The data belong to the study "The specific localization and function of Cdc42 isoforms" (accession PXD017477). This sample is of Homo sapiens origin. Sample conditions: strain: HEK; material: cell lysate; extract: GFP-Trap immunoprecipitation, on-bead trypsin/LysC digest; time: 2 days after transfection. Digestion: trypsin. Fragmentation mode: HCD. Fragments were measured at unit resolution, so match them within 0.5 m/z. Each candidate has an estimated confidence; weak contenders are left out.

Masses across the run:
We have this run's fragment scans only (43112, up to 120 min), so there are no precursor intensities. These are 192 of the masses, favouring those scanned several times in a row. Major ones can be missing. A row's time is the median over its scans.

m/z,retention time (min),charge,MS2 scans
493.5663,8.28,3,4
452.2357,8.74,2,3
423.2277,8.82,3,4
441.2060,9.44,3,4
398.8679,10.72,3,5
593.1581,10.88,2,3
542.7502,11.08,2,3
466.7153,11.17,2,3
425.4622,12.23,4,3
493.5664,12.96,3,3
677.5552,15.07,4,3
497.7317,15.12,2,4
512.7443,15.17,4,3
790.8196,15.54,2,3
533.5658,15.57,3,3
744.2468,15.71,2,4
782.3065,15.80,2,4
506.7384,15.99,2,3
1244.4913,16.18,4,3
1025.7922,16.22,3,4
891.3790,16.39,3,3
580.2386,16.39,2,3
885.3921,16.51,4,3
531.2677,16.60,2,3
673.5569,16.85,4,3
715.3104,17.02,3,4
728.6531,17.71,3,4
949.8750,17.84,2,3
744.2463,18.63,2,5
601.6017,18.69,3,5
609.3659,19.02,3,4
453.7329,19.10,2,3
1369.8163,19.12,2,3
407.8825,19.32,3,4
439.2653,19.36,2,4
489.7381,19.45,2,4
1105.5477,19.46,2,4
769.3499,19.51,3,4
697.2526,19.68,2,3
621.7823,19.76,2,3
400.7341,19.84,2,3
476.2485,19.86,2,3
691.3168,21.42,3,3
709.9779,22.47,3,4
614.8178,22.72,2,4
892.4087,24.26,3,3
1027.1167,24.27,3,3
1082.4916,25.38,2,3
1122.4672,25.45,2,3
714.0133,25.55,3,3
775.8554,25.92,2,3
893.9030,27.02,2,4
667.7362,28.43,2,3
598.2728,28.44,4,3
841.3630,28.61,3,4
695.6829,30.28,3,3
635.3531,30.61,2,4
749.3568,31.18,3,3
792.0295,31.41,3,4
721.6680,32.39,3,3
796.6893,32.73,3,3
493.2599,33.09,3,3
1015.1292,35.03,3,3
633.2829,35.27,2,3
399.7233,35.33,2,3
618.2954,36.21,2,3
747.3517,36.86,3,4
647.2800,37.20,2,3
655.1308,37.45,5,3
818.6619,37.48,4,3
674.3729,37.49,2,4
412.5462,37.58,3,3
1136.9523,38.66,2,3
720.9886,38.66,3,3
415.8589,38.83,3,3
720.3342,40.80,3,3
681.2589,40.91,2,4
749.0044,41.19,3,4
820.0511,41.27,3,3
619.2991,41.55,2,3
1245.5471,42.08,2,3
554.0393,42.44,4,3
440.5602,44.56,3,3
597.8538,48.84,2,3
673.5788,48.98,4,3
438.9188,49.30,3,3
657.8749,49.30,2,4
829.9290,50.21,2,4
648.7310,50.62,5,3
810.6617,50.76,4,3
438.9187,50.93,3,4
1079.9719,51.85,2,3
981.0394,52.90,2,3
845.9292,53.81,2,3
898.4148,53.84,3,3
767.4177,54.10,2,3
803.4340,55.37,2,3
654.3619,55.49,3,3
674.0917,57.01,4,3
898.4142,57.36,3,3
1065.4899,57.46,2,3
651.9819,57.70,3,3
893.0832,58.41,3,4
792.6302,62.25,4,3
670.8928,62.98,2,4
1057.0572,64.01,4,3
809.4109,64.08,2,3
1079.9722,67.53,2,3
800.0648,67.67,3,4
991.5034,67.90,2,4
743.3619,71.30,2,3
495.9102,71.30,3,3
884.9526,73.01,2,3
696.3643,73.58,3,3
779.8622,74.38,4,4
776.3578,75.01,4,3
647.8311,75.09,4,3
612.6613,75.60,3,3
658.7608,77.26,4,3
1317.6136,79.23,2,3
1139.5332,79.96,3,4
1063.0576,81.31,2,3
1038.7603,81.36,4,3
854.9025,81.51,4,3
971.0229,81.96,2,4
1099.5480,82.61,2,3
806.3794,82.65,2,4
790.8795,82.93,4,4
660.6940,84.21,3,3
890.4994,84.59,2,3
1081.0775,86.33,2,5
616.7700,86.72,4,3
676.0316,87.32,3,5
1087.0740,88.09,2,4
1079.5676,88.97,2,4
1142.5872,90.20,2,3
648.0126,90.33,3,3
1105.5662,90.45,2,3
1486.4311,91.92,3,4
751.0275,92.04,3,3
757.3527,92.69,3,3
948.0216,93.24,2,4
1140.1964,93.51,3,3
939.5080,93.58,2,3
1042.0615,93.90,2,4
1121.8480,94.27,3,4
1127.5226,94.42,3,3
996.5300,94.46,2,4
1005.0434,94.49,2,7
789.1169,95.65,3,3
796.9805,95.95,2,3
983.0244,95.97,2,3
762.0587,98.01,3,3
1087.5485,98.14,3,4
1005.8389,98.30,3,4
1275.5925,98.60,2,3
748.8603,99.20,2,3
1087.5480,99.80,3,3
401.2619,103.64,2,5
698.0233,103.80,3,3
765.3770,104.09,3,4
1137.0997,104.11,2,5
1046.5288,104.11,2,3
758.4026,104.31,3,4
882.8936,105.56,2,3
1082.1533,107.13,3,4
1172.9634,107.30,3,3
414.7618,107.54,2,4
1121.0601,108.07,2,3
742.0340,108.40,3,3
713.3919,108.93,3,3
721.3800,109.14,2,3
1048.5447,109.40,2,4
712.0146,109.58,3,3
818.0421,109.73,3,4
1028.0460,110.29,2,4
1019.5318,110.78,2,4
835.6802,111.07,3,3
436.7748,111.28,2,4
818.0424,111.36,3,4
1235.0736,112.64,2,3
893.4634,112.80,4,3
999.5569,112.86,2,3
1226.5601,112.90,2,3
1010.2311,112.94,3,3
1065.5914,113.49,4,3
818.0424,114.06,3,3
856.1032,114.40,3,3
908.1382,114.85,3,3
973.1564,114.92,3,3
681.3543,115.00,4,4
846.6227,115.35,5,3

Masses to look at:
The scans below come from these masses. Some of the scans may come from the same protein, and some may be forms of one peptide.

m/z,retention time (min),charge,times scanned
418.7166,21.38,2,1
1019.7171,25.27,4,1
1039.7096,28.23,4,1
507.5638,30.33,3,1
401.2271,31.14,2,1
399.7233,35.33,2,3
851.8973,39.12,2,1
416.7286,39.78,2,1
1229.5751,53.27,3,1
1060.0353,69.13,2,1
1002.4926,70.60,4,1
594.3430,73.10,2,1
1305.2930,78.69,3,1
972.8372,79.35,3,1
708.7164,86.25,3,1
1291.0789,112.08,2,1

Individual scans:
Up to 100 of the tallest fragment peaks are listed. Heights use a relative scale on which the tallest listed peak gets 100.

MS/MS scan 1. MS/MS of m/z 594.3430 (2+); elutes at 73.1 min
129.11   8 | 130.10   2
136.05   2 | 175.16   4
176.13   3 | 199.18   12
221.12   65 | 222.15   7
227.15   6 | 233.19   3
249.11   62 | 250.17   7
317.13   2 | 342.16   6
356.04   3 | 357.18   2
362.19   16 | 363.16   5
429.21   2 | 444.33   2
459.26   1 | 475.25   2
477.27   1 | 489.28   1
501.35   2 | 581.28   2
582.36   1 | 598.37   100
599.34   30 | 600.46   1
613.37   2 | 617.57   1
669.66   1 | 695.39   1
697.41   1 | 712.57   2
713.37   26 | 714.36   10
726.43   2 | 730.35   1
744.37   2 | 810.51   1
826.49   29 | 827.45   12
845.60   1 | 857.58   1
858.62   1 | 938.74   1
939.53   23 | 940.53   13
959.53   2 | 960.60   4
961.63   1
Potential peptides: not identified

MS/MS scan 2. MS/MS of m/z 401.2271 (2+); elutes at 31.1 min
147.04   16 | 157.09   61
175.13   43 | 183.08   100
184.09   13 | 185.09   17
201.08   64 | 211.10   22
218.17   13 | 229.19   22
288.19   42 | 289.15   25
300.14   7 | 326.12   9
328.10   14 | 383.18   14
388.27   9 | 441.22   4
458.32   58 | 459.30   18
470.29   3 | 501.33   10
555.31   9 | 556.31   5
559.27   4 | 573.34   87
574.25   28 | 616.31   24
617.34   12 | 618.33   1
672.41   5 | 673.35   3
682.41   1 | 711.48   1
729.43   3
Potential peptides: {"EVDGLLR": 0.95}
Fragment assignments:
m/z 157.09: y1-H2O+
m/z 175.13: y1+
m/z 201.08: a2+
m/z 211.10: b2-H2O+
m/z 229.19: b2+
m/z 288.19: y2+
m/z 326.12: b3-H2O+
m/z 383.18: b4-H2O+
m/z 441.22: y4-NH3+
m/z 458.32: y4+
m/z 459.30: y4+ iso1
m/z 555.31: y5-H2O+
m/z 573.34: y5+
m/z 574.25: y5+ iso1
m/z 672.41: y6+
m/z 673.35: y6+ iso1

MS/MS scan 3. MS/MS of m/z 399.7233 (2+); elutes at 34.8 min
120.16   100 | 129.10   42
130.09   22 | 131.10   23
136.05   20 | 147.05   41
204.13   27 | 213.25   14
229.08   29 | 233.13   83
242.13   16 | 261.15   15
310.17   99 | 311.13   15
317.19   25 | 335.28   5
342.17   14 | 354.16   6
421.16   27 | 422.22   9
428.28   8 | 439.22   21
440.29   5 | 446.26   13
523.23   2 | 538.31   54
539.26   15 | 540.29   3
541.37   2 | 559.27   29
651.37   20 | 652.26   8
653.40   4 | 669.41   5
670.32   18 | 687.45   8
Potential peptides: not identified

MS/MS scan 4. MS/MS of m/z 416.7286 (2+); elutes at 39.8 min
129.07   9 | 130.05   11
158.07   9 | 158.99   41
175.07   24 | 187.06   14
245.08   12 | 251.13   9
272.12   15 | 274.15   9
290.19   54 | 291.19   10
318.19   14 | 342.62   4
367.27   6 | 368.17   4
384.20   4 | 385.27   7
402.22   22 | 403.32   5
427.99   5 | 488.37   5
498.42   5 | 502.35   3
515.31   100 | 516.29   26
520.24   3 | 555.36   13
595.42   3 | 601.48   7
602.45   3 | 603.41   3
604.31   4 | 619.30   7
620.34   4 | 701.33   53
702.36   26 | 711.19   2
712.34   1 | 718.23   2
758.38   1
Potential peptides: unassigned

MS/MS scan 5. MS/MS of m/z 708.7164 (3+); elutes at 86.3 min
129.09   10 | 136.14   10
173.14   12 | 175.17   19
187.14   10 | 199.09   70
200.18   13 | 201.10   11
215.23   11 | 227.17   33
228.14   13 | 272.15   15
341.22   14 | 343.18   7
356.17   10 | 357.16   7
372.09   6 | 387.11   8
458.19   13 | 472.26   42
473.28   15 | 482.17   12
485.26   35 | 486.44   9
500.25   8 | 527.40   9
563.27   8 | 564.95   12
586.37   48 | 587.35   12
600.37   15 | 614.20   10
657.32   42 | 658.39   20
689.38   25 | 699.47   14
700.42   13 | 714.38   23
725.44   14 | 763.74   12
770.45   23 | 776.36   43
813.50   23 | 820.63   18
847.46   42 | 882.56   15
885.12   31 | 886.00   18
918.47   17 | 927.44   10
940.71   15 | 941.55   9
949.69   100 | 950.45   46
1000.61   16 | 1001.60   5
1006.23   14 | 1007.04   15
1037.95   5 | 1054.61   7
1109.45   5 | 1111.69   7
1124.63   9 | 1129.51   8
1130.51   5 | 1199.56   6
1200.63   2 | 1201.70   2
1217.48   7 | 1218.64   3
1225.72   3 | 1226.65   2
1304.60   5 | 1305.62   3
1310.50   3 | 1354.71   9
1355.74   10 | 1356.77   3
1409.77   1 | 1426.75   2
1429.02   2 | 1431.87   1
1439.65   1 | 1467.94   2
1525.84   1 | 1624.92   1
Potential peptides: {"LLEELQRLETELGQPAER": 0.99}
Fragment assignments:
m/z 175.17: y1+
m/z 199.09: a2+
m/z 227.17: b2+
m/z 356.17: b3+
m/z 472.26: y4+
m/z 473.28: y4+ iso1
m/z 485.26: b4+
m/z 486.44: b4+ iso1
m/z 563.27: b9++
m/z 600.37: y5+
m/z 657.32: y6+
m/z 658.39: y6+ iso1
m/z 725.44: b12-H2O++
m/z 770.45: y7+
m/z 820.63: y14++
m/z 882.56: b7+
m/z 885.12: y15++
m/z 940.71: y16-H2O++
m/z 949.69: y16++
m/z 1000.61: y9+
m/z 1001.60: y9+ iso1
m/z 1006.23: y17++
m/z 1124.63: b9+
m/z 1129.51: y10+
m/z 1130.51: y10+ iso1
m/z 1225.72: b10+
m/z 1226.65: b10+ iso1
m/z 1354.71: b11+
m/z 1467.94: b12+

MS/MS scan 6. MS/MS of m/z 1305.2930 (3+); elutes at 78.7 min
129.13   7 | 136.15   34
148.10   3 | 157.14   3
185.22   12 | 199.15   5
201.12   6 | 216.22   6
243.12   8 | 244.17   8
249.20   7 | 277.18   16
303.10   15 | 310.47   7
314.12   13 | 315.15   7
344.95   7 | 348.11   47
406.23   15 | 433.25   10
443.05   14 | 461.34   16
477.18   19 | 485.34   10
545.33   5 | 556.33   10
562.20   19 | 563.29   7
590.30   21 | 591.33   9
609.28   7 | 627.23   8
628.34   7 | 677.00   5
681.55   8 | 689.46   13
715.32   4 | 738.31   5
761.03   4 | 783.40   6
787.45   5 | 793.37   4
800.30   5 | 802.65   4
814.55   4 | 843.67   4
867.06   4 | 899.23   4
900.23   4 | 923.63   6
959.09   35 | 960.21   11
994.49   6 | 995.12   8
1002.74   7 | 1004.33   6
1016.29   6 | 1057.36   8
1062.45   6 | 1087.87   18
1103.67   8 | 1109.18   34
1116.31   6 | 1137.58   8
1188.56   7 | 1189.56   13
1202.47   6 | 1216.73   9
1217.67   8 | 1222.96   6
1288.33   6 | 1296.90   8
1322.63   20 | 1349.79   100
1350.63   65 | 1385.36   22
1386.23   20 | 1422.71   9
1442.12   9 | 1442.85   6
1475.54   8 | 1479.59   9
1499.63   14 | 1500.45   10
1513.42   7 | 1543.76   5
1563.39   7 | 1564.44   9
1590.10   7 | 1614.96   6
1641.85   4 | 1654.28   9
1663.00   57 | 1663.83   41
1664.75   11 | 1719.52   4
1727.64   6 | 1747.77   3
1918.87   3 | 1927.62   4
Potential peptides: {"ALYLEPTEDLAPAQEVGEAPSQEDERSALDVASEQR": 0.99}
Fragment assignments:
m/z 136.15: Imm-Y
m/z 185.22: b2+
m/z 303.10: y2+
m/z 348.11: b3+
m/z 433.25: a4+
m/z 461.34: b4+
m/z 590.30: y5+ or b5+
m/z 689.46: y6+
m/z 787.45: y7-NH3+
m/z 867.06: y15++
m/z 959.09: y17++
m/z 994.49: y18++
m/z 1087.87: y20++
m/z 1109.18: y31+++
m/z 1189.56: y33+++
m/z 1216.73: b11+
m/z 1217.67: b11+ iso1
m/z 1349.79: y25++
m/z 1385.36: y26++
m/z 1442.12: y27++
m/z 1475.54: y13+
m/z 1499.63: y28++ or b28++
m/z 1641.85: b15+
m/z 1663.00: y31++ or b31++
m/z 1727.64: y32++

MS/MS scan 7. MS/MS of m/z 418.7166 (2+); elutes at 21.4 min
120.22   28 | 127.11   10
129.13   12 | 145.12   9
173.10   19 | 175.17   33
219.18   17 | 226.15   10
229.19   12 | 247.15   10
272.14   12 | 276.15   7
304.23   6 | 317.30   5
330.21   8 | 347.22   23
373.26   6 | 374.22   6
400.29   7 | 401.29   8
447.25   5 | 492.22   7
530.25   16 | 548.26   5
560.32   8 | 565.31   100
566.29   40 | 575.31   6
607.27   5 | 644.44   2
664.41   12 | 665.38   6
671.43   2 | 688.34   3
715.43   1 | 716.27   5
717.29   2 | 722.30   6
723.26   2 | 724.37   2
Potential peptides: {"DGYKTPR": 0.40}
Fragment assignments:
m/z 145.12: a2+
m/z 173.10: b2+
m/z 175.17: y1+
m/z 272.14: y2+
m/z 373.26: y3+
m/z 447.25: b4-NH3+
m/z 548.26: b5-NH3+
m/z 565.31: b5+
m/z 566.29: b5+ iso1
m/z 644.44: b6-H2O+
m/z 664.41: y5+
m/z 665.38: y5+ iso1

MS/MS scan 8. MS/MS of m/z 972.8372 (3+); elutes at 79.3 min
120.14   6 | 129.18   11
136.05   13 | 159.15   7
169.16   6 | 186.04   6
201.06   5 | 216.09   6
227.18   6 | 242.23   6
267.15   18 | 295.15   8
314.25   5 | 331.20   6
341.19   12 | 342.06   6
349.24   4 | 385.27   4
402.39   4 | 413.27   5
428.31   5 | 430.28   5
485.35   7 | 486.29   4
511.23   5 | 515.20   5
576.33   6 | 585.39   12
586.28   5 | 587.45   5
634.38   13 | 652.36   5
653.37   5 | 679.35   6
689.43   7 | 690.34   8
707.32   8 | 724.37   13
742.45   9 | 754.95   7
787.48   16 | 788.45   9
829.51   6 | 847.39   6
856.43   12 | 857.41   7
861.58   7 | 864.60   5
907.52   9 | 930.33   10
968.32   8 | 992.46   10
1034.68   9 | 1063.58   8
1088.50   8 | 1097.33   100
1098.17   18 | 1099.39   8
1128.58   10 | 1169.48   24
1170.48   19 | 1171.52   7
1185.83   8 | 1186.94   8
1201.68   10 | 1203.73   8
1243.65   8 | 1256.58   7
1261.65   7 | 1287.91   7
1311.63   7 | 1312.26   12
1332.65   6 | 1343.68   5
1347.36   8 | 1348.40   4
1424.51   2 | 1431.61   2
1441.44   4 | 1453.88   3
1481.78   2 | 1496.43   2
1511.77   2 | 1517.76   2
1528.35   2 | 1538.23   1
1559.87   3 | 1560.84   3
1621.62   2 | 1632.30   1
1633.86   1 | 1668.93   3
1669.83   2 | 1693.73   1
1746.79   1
Potential peptides: {"ASGQSFEVILKSPSDLSPESPMLSSPPK at M+1": 0.90, "FFTDNVPALVQGFHAAPQDVKPNYLK": 0.05}
Fragment assignments (first sequence):
m/z 120.14: Imm-F
m/z 129.18: y1-H2O+
m/z 159.15: b2+
m/z 216.09: b3+
m/z 227.18: y2-NH3+
m/z 341.19: y3+
m/z 428.31: y4+
m/z 515.20: y5+
m/z 585.39: y11++
m/z 690.34: b7-NH3+
m/z 707.32: b7+
m/z 742.45: y7-NH3+
m/z 856.43: y8+
m/z 857.41: y8+ iso1
m/z 1169.48: y11+
m/z 1170.48: y11+ iso1
m/z 1256.58: y12+
m/z 1431.61: b14+
m/z 1668.93: y16+
m/z 1669.83: y16+ iso1
m/z 1746.79: b17+

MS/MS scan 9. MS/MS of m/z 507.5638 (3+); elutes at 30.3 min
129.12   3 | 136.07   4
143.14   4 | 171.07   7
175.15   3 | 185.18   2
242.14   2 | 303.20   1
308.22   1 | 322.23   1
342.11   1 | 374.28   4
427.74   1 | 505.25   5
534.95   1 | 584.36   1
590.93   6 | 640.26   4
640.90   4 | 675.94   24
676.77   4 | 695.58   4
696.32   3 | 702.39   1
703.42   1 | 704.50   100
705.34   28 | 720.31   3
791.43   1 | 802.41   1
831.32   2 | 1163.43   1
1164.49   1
Potential peptides: {"IGAVNCGDD[-18.0106]RM[+15.9949]LCR": 0.30, "IGAVNCGD[-18.0106]DRM[+15.9949]LCR": 0.10}
Fragment assignments (first sequence):
m/z 143.14: a2+
m/z 171.07: b2+
m/z 175.15: y1+
m/z 242.14: b3+
m/z 374.28: y3-NH3+
m/z 590.93: y10++
m/z 640.26: y11++
m/z 675.94: y12++
m/z 704.50: y13++

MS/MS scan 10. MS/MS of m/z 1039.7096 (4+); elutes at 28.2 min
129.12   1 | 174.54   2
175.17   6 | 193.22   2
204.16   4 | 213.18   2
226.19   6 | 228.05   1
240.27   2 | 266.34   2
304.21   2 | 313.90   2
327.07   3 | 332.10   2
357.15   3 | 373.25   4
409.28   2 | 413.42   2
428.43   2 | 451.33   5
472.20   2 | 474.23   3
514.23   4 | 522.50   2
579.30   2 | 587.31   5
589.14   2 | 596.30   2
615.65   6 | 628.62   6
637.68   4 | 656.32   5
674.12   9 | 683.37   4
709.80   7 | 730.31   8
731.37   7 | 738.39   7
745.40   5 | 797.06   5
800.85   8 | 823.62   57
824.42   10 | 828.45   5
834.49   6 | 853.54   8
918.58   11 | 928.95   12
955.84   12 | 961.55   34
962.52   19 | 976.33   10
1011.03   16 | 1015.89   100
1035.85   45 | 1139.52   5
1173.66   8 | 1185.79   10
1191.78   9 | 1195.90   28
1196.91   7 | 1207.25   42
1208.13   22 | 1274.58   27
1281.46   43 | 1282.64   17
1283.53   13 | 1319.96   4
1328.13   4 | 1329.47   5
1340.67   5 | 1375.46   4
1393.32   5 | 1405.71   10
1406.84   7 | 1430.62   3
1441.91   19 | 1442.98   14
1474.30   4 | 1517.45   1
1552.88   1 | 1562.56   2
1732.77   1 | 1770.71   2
Potential peptides: {"TDRVGVEASEETPQTSSSSARPGT[Phospho]PSDHQSQEASQFER": 0.25, "TDRVGVEASEETPQTSSS[Phospho]SARPGTPSDHQSQEASQFER": 0.20, "TDRVGVEASEETPQTSSSS[Phospho]ARPGTPSDHQSQEASQFER": 0.20, "TDRVGVEASEETPQTSS[Phospho]SSARPGTPSDHQSQEASQFER": 0.15}
Fragment assignments (first sequence):
m/z 175.17: y1+
m/z 226.19: y3++
m/z 304.21: y2+
m/z 373.25: b3+
m/z 451.33: y3+
m/z 472.20: b4+
m/z 579.30: y4+
m/z 587.31: b11++
m/z 674.12: y11++
m/z 800.85: b15++
m/z 823.62: y14++ or y22+++
m/z 828.45: b8+
m/z 928.95: y26-H3PO4+++ or y25+++
m/z 955.84: y26-H2O+++ or y26-NH3+++
m/z 961.55: y26+++
m/z 976.33: y8-H2O+
m/z 1173.66: b11+
m/z 1191.78: y21++
m/z 1207.25: b24-H3PO4++
m/z 1274.58: b12+
m/z 1281.46: y36-H3PO4+++
m/z 1405.71: b27++
m/z 1441.91: y26++
m/z 1474.30: b28++

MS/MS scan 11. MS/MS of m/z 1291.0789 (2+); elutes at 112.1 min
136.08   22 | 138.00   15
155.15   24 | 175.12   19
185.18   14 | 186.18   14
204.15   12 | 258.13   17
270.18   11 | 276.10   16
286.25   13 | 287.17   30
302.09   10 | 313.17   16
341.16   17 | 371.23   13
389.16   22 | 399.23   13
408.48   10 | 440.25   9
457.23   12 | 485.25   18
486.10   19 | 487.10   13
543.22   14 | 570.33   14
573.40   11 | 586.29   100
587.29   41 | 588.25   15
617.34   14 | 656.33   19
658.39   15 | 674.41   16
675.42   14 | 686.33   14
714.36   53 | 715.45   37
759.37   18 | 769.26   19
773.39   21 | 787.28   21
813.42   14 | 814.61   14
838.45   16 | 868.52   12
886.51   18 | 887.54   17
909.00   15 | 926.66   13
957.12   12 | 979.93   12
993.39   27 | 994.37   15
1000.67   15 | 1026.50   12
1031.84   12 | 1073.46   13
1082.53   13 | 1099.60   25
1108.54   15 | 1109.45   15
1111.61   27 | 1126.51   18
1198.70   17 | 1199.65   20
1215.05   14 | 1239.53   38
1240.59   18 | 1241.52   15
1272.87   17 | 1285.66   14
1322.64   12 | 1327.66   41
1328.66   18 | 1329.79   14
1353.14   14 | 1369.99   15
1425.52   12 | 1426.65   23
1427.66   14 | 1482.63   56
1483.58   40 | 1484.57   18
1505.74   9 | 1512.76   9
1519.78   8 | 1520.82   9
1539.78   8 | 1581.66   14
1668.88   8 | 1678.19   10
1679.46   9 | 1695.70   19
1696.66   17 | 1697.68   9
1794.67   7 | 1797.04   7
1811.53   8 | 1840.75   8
Potential peptides: {"LSGMLDGLVNVGWM[+15.9949]D[-18.0106]CATQDNLCK": 0.15, "LSGMLDGLVNVGWM[+15.9949]DCATQD[-18.0106]NLCK": 0.15, "LSGMLDGLVNVGWM[+15.9949]DCAT[-18.0106]QDNLCK": 0.10}
Fragment assignments (first sequence):
m/z 258.13: b3+
m/z 371.23: b4-H2O+
m/z 389.16: b4+
m/z 617.34: b6+
m/z 656.33: b7-H2O+
m/z 674.41: b7+
m/z 759.37: a8+
m/z 787.28: b8+
m/z 868.52: b9-H2O+
m/z 886.51: b9+
m/z 1000.67: b10+
m/z 1082.53: b11-NH3+
m/z 1099.60: b11+
m/z 1239.53: y11+
m/z 1240.59: y11+ iso1
m/z 1425.52: y12+
m/z 1482.63: y13+
m/z 1483.58: y13+ iso1
m/z 1581.66: y14+
m/z 1695.70: y15+
m/z 1696.66: y15+ iso1
m/z 1794.67: y16+

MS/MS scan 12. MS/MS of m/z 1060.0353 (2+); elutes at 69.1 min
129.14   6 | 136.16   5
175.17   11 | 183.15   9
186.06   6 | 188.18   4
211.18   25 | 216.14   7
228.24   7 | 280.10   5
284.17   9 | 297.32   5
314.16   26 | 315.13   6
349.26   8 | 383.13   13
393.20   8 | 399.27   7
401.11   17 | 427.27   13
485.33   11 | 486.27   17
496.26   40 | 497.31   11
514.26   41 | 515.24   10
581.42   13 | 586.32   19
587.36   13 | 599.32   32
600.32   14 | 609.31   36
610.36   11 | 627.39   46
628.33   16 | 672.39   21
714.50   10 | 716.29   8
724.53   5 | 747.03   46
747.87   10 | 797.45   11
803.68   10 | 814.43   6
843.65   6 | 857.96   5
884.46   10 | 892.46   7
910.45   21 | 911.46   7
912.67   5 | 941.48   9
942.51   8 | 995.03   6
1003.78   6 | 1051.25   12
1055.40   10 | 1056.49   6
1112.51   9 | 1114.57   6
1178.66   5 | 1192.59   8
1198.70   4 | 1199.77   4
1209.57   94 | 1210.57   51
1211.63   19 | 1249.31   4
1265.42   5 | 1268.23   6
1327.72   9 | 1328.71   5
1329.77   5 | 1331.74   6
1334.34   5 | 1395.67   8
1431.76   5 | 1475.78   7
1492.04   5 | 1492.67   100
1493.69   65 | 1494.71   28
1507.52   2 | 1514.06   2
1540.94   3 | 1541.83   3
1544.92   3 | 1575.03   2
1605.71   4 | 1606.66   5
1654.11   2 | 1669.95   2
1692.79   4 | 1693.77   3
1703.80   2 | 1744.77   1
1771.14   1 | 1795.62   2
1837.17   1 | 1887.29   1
Potential peptides: {"LPLCSLPGEPGNGPDQQLQR": 0.90}
Fragment assignments:
m/z 175.17: y1+
m/z 183.15: a2+
m/z 211.18: b2+
m/z 427.27: b4+
m/z 486.27: a5+
m/z 496.26: b5-H2O+
m/z 497.31: b5-H2O+ iso1
m/z 514.26: b5+
m/z 515.24: b5+ iso1
m/z 599.32: a6+
m/z 609.31: b6-H2O+
m/z 610.36: b6-H2O+ iso1
m/z 627.39: b6+
m/z 628.33: b6+ iso1
m/z 672.39: y5+
m/z 724.53: b7+
m/z 747.03: y14++
m/z 803.68: y15++
m/z 884.46: y7+
m/z 892.46: b9-H2O+
m/z 910.45: b9+
m/z 911.46: b9+ iso1
m/z 941.48: y8+
m/z 1051.25: p-H2O++
m/z 1055.40: y9+
m/z 1056.49: y9+ iso1
m/z 1112.51: y10+
m/z 1178.66: b12+
m/z 1192.59: y11-NH3+
m/z 1209.57: y11+
m/z 1210.57: y11+ iso1
m/z 1395.67: y13+
m/z 1475.78: y14-NH3+
m/z 1492.67: y14+
m/z 1493.69: y14+ iso1
m/z 1605.71: y15+
m/z 1606.66: y15+ iso1
m/z 1692.79: y16+
m/z 1693.77: y16+ iso1
m/z 1703.80: b17+

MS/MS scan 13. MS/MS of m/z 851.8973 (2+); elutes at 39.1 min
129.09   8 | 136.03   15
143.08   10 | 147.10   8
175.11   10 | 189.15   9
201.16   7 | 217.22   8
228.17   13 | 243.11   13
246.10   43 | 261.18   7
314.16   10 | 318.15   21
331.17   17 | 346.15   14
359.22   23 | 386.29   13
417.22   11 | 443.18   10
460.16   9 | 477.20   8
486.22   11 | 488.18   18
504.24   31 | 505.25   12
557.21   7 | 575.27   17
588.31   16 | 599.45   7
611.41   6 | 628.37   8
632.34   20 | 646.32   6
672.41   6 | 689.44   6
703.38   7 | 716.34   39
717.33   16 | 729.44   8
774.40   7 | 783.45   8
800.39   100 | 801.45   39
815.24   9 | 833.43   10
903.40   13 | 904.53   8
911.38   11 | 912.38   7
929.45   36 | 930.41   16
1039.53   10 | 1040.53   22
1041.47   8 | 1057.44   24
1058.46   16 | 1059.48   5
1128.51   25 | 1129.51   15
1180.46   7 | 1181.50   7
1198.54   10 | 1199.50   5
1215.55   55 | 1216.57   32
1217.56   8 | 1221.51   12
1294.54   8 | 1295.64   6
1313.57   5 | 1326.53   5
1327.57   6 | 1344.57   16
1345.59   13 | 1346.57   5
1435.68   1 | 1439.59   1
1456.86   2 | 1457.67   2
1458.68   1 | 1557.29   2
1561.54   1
Potential peptides: {"AACLESAQEPAGAWGNK": 0.90}
Fragment assignments:
m/z 129.09: y1-H2O+
m/z 143.08: b2+
m/z 147.10: y1+
m/z 228.17: b3-H2O+
m/z 243.11: y2-H2O+
m/z 246.10: b3+
m/z 261.18: y2+
m/z 318.15: y3+
m/z 331.17: a4+
m/z 359.22: b4+
m/z 460.16: a5+
m/z 486.22: y4-H2O+
m/z 488.18: b5+
m/z 504.24: y4+
m/z 505.25: y4+ iso1
m/z 557.21: b6-H2O+
m/z 575.27: b6+ or y5+
m/z 599.45: y12-H2O++
m/z 628.37: b7-H2O+
m/z 632.34: y6+
m/z 646.32: b7+
m/z 703.38: y7+
m/z 729.44: y14++
m/z 774.40: b8+
m/z 783.45: y8-NH3+
m/z 800.39: y8+
m/z 801.45: y8+ iso1
m/z 903.40: b9+
m/z 904.53: b9+ iso1
m/z 911.38: y9-H2O+
m/z 929.45: y9+
m/z 930.41: y9+ iso1
m/z 1039.53: y10-H2O+
m/z 1040.53: y10-NH3+
m/z 1041.47: y10-NH3+ iso1
m/z 1057.44: y10+
m/z 1058.46: y10+ iso1
m/z 1128.51: y11+ or b12+
m/z 1198.54: y12-NH3+
m/z 1199.50: b13+
m/z 1215.55: y12+
m/z 1216.57: y12+ iso1
m/z 1326.53: y13-H2O+
m/z 1327.57: y13-NH3+
m/z 1344.57: y13+
m/z 1345.59: y13+ iso1
m/z 1439.59: y14-H2O+

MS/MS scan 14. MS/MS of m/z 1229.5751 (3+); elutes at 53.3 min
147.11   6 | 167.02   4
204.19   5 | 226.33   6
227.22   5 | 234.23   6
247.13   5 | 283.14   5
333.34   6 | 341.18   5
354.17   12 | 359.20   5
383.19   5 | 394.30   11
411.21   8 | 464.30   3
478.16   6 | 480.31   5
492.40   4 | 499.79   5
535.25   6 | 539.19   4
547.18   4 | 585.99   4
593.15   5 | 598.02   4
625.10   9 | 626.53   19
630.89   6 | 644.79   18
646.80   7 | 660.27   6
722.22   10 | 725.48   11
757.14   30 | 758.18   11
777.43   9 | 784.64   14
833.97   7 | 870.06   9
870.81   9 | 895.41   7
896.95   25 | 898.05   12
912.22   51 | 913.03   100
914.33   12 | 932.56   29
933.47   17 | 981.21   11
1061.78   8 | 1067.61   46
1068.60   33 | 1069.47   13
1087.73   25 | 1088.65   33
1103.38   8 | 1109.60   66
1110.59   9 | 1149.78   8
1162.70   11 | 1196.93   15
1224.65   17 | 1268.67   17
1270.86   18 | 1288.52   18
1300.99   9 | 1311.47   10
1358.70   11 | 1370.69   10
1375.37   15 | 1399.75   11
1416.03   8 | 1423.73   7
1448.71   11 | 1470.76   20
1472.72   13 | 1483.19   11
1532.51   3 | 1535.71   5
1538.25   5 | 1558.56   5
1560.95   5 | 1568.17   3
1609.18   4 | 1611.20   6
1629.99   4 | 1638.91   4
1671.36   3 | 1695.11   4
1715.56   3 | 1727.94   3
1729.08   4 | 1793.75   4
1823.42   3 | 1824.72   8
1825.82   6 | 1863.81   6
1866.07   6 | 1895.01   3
Potential peptides: {"APGGAGPSEPEHPATNPPGAAPPACADSDPGASEPGLLAR": 0.90}
Fragment assignments:
m/z 226.33: b3+
m/z 283.14: b4+
m/z 341.18: y3-H2O+
m/z 354.17: b5+
m/z 359.20: y3+
m/z 411.21: b6+
m/z 480.31: a7+
m/z 626.53: y6+
m/z 784.64: b17++
m/z 896.95: b20++
m/z 932.56: b21++ or b11-H2O+
m/z 981.21: b22++
m/z 1067.61: y11+
m/z 1068.60: y11+ iso1
m/z 1087.73: b12+
m/z 1300.99: y28++
m/z 1470.76: b16+
m/z 1638.91: y34++
m/z 1863.81: b21+
m/z 1895.01: y20+

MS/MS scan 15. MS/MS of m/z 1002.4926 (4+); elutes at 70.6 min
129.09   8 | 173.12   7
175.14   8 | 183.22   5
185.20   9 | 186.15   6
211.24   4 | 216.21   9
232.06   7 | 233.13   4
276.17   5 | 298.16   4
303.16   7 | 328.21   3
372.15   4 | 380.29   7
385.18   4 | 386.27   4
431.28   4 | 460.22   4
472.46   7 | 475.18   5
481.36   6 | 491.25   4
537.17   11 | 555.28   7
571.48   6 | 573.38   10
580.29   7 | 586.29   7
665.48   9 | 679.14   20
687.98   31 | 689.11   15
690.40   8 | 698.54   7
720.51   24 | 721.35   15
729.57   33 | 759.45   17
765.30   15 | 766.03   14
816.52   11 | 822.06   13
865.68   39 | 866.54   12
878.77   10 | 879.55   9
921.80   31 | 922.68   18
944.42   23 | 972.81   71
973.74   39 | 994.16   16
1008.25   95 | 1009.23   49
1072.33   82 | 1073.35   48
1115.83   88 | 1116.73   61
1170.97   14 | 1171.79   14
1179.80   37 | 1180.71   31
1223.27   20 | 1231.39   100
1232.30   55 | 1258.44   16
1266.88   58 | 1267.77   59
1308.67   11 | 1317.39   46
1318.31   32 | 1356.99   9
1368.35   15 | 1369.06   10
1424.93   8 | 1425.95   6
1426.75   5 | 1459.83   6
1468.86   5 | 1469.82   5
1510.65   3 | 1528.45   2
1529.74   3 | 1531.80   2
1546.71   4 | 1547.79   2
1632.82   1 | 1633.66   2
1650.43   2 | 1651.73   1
Potential peptides: {"LPSSSTWGQQSNTTACQSQATLSLAEIQKLEEERER": 0.90}
Fragment assignments:
m/z 175.14: y1+
m/z 183.22: a2+
m/z 211.24: b2+
m/z 298.16: b3+
m/z 385.18: b4+
m/z 460.22: y3+
m/z 555.28: b6-H2O+
m/z 573.38: b6+
m/z 665.48: y10++
m/z 687.98: b13++
m/z 759.45: b7+
m/z 765.30: y12++
m/z 816.52: b8+
m/z 822.06: y13++
m/z 865.68: y14++
m/z 878.77: y23+++
m/z 944.42: b9+
m/z 972.81: y16++
m/z 1008.25: y17++
m/z 1072.33: y18++ or b10+
m/z 1115.83: y19++
m/z 1179.80: y20++
m/z 1231.39: y21++
m/z 1266.88: y22++
m/z 1317.39: y23++
m/z 1424.93: y25++
m/z 1546.71: b15+
m/z 1547.79: b15+ iso1

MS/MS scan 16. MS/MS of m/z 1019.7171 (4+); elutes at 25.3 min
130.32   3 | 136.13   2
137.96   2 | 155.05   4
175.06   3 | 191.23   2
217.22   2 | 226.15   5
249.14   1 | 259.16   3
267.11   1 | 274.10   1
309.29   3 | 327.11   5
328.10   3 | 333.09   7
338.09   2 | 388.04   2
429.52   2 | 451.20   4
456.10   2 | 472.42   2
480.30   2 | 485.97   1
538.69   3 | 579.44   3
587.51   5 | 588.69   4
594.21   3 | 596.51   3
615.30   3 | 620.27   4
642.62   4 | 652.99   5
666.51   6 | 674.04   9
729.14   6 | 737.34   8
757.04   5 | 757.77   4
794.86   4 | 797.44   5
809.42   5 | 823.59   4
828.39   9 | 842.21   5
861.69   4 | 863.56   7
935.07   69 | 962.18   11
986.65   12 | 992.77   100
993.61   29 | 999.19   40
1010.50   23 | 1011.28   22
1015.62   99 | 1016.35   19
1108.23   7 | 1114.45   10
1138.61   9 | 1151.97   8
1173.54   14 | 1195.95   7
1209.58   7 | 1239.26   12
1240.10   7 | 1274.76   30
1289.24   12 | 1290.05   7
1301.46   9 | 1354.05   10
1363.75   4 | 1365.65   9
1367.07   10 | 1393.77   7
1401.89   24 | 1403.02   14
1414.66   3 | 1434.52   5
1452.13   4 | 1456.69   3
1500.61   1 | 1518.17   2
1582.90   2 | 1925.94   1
Potential peptides: {"TDRVGVEASEETPQTSSSSARPGTPSDHQSQEASQFER": 0.99}
Fragment assignments:
m/z 175.06: y1+
m/z 217.22: b2+
m/z 226.15: y3++
m/z 451.20: y3+
m/z 472.42: b4+
m/z 579.44: y4+
m/z 587.51: b11++
m/z 666.51: y5+
m/z 674.04: y11++
m/z 737.34: y6+
m/z 823.59: y14++
m/z 828.39: b8+
m/z 935.07: y26+++
m/z 999.19: b29+++
m/z 1010.50: b20++
m/z 1015.62: p-H2O++++
m/z 1016.35: a10+
m/z 1108.23: y20++
m/z 1151.97: y21++
m/z 1173.54: b11+
m/z 1209.58: y10+
m/z 1274.76: b12+
m/z 1289.24: y24++
m/z 1301.46: b37+++
m/z 1365.65: b27++
m/z 1401.89: y26++
m/z 1452.13: y27++

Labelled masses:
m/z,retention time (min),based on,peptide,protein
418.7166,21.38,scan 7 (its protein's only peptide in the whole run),DGYKTPR (only a guess),"PHKA2, if the peptide is right (rests on one peptide)"
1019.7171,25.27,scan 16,TDRVGVEASEETPQTSSSSARPGTPSDHQSQEASQFER,GIGYF2
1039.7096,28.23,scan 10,TDRVGVEASEETPQTSSSSARPGT[Phospho]PSDHQSQEASQFER (only a guess),"GIGYF2, if the peptide is right"
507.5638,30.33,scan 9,IGAVNCGDD[-18.0106]RM[+15.9949]LCR (only a guess),"DNAJC10, if the peptide is right"
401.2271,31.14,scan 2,EVDGLLR,DNAJC10 (or a close relative)
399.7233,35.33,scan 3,unassigned,-
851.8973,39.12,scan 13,AACLESAQEPAGAWGNK,HDLBP
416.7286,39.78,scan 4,unassigned,-
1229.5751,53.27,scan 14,APGGAGPSEPEHPATNPPGAAPPACADSDPGASEPGLLAR,FGD1
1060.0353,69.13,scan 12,LPLCSLPGEPGNGPDQQLQR,ATXN7L3B
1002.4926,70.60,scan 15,LPSSSTWGQQSNTTACQSQATLSLAEIQKLEEERER,GIGYF2
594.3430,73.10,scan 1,unassigned,-
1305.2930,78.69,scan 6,ALYLEPTEDLAPAQEVGEAPSQEDERSALDVASEQR,SBF1
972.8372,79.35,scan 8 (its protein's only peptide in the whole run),ASGQSFEVILKSPSDLSPESPMLSSPPK at M+1,STMN3 (rests on one peptide)
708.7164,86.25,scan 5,LLEELQRLETELGQPAER,SBF1
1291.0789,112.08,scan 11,LSGMLDGLVNVGWM[+15.9949]D[-18.0106]CATQDNLCK (only a guess),"DNAJC10, if the peptide is right"

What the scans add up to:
- Scans 5 and 6: 2 peptides of Myotubularin-related protein 5 (SBF1, O95248). These scans cover residues 697-732 and 1654-1671 of its 1868 residues.
- Scans 15 and 16: 2 peptides of GRB10-interacting GYF protein 2 (GIGYF2, Q6Y7W6). These scans cover residues 359-396 and 923-958 of its 1299 residues. Scan 10 may belong here too.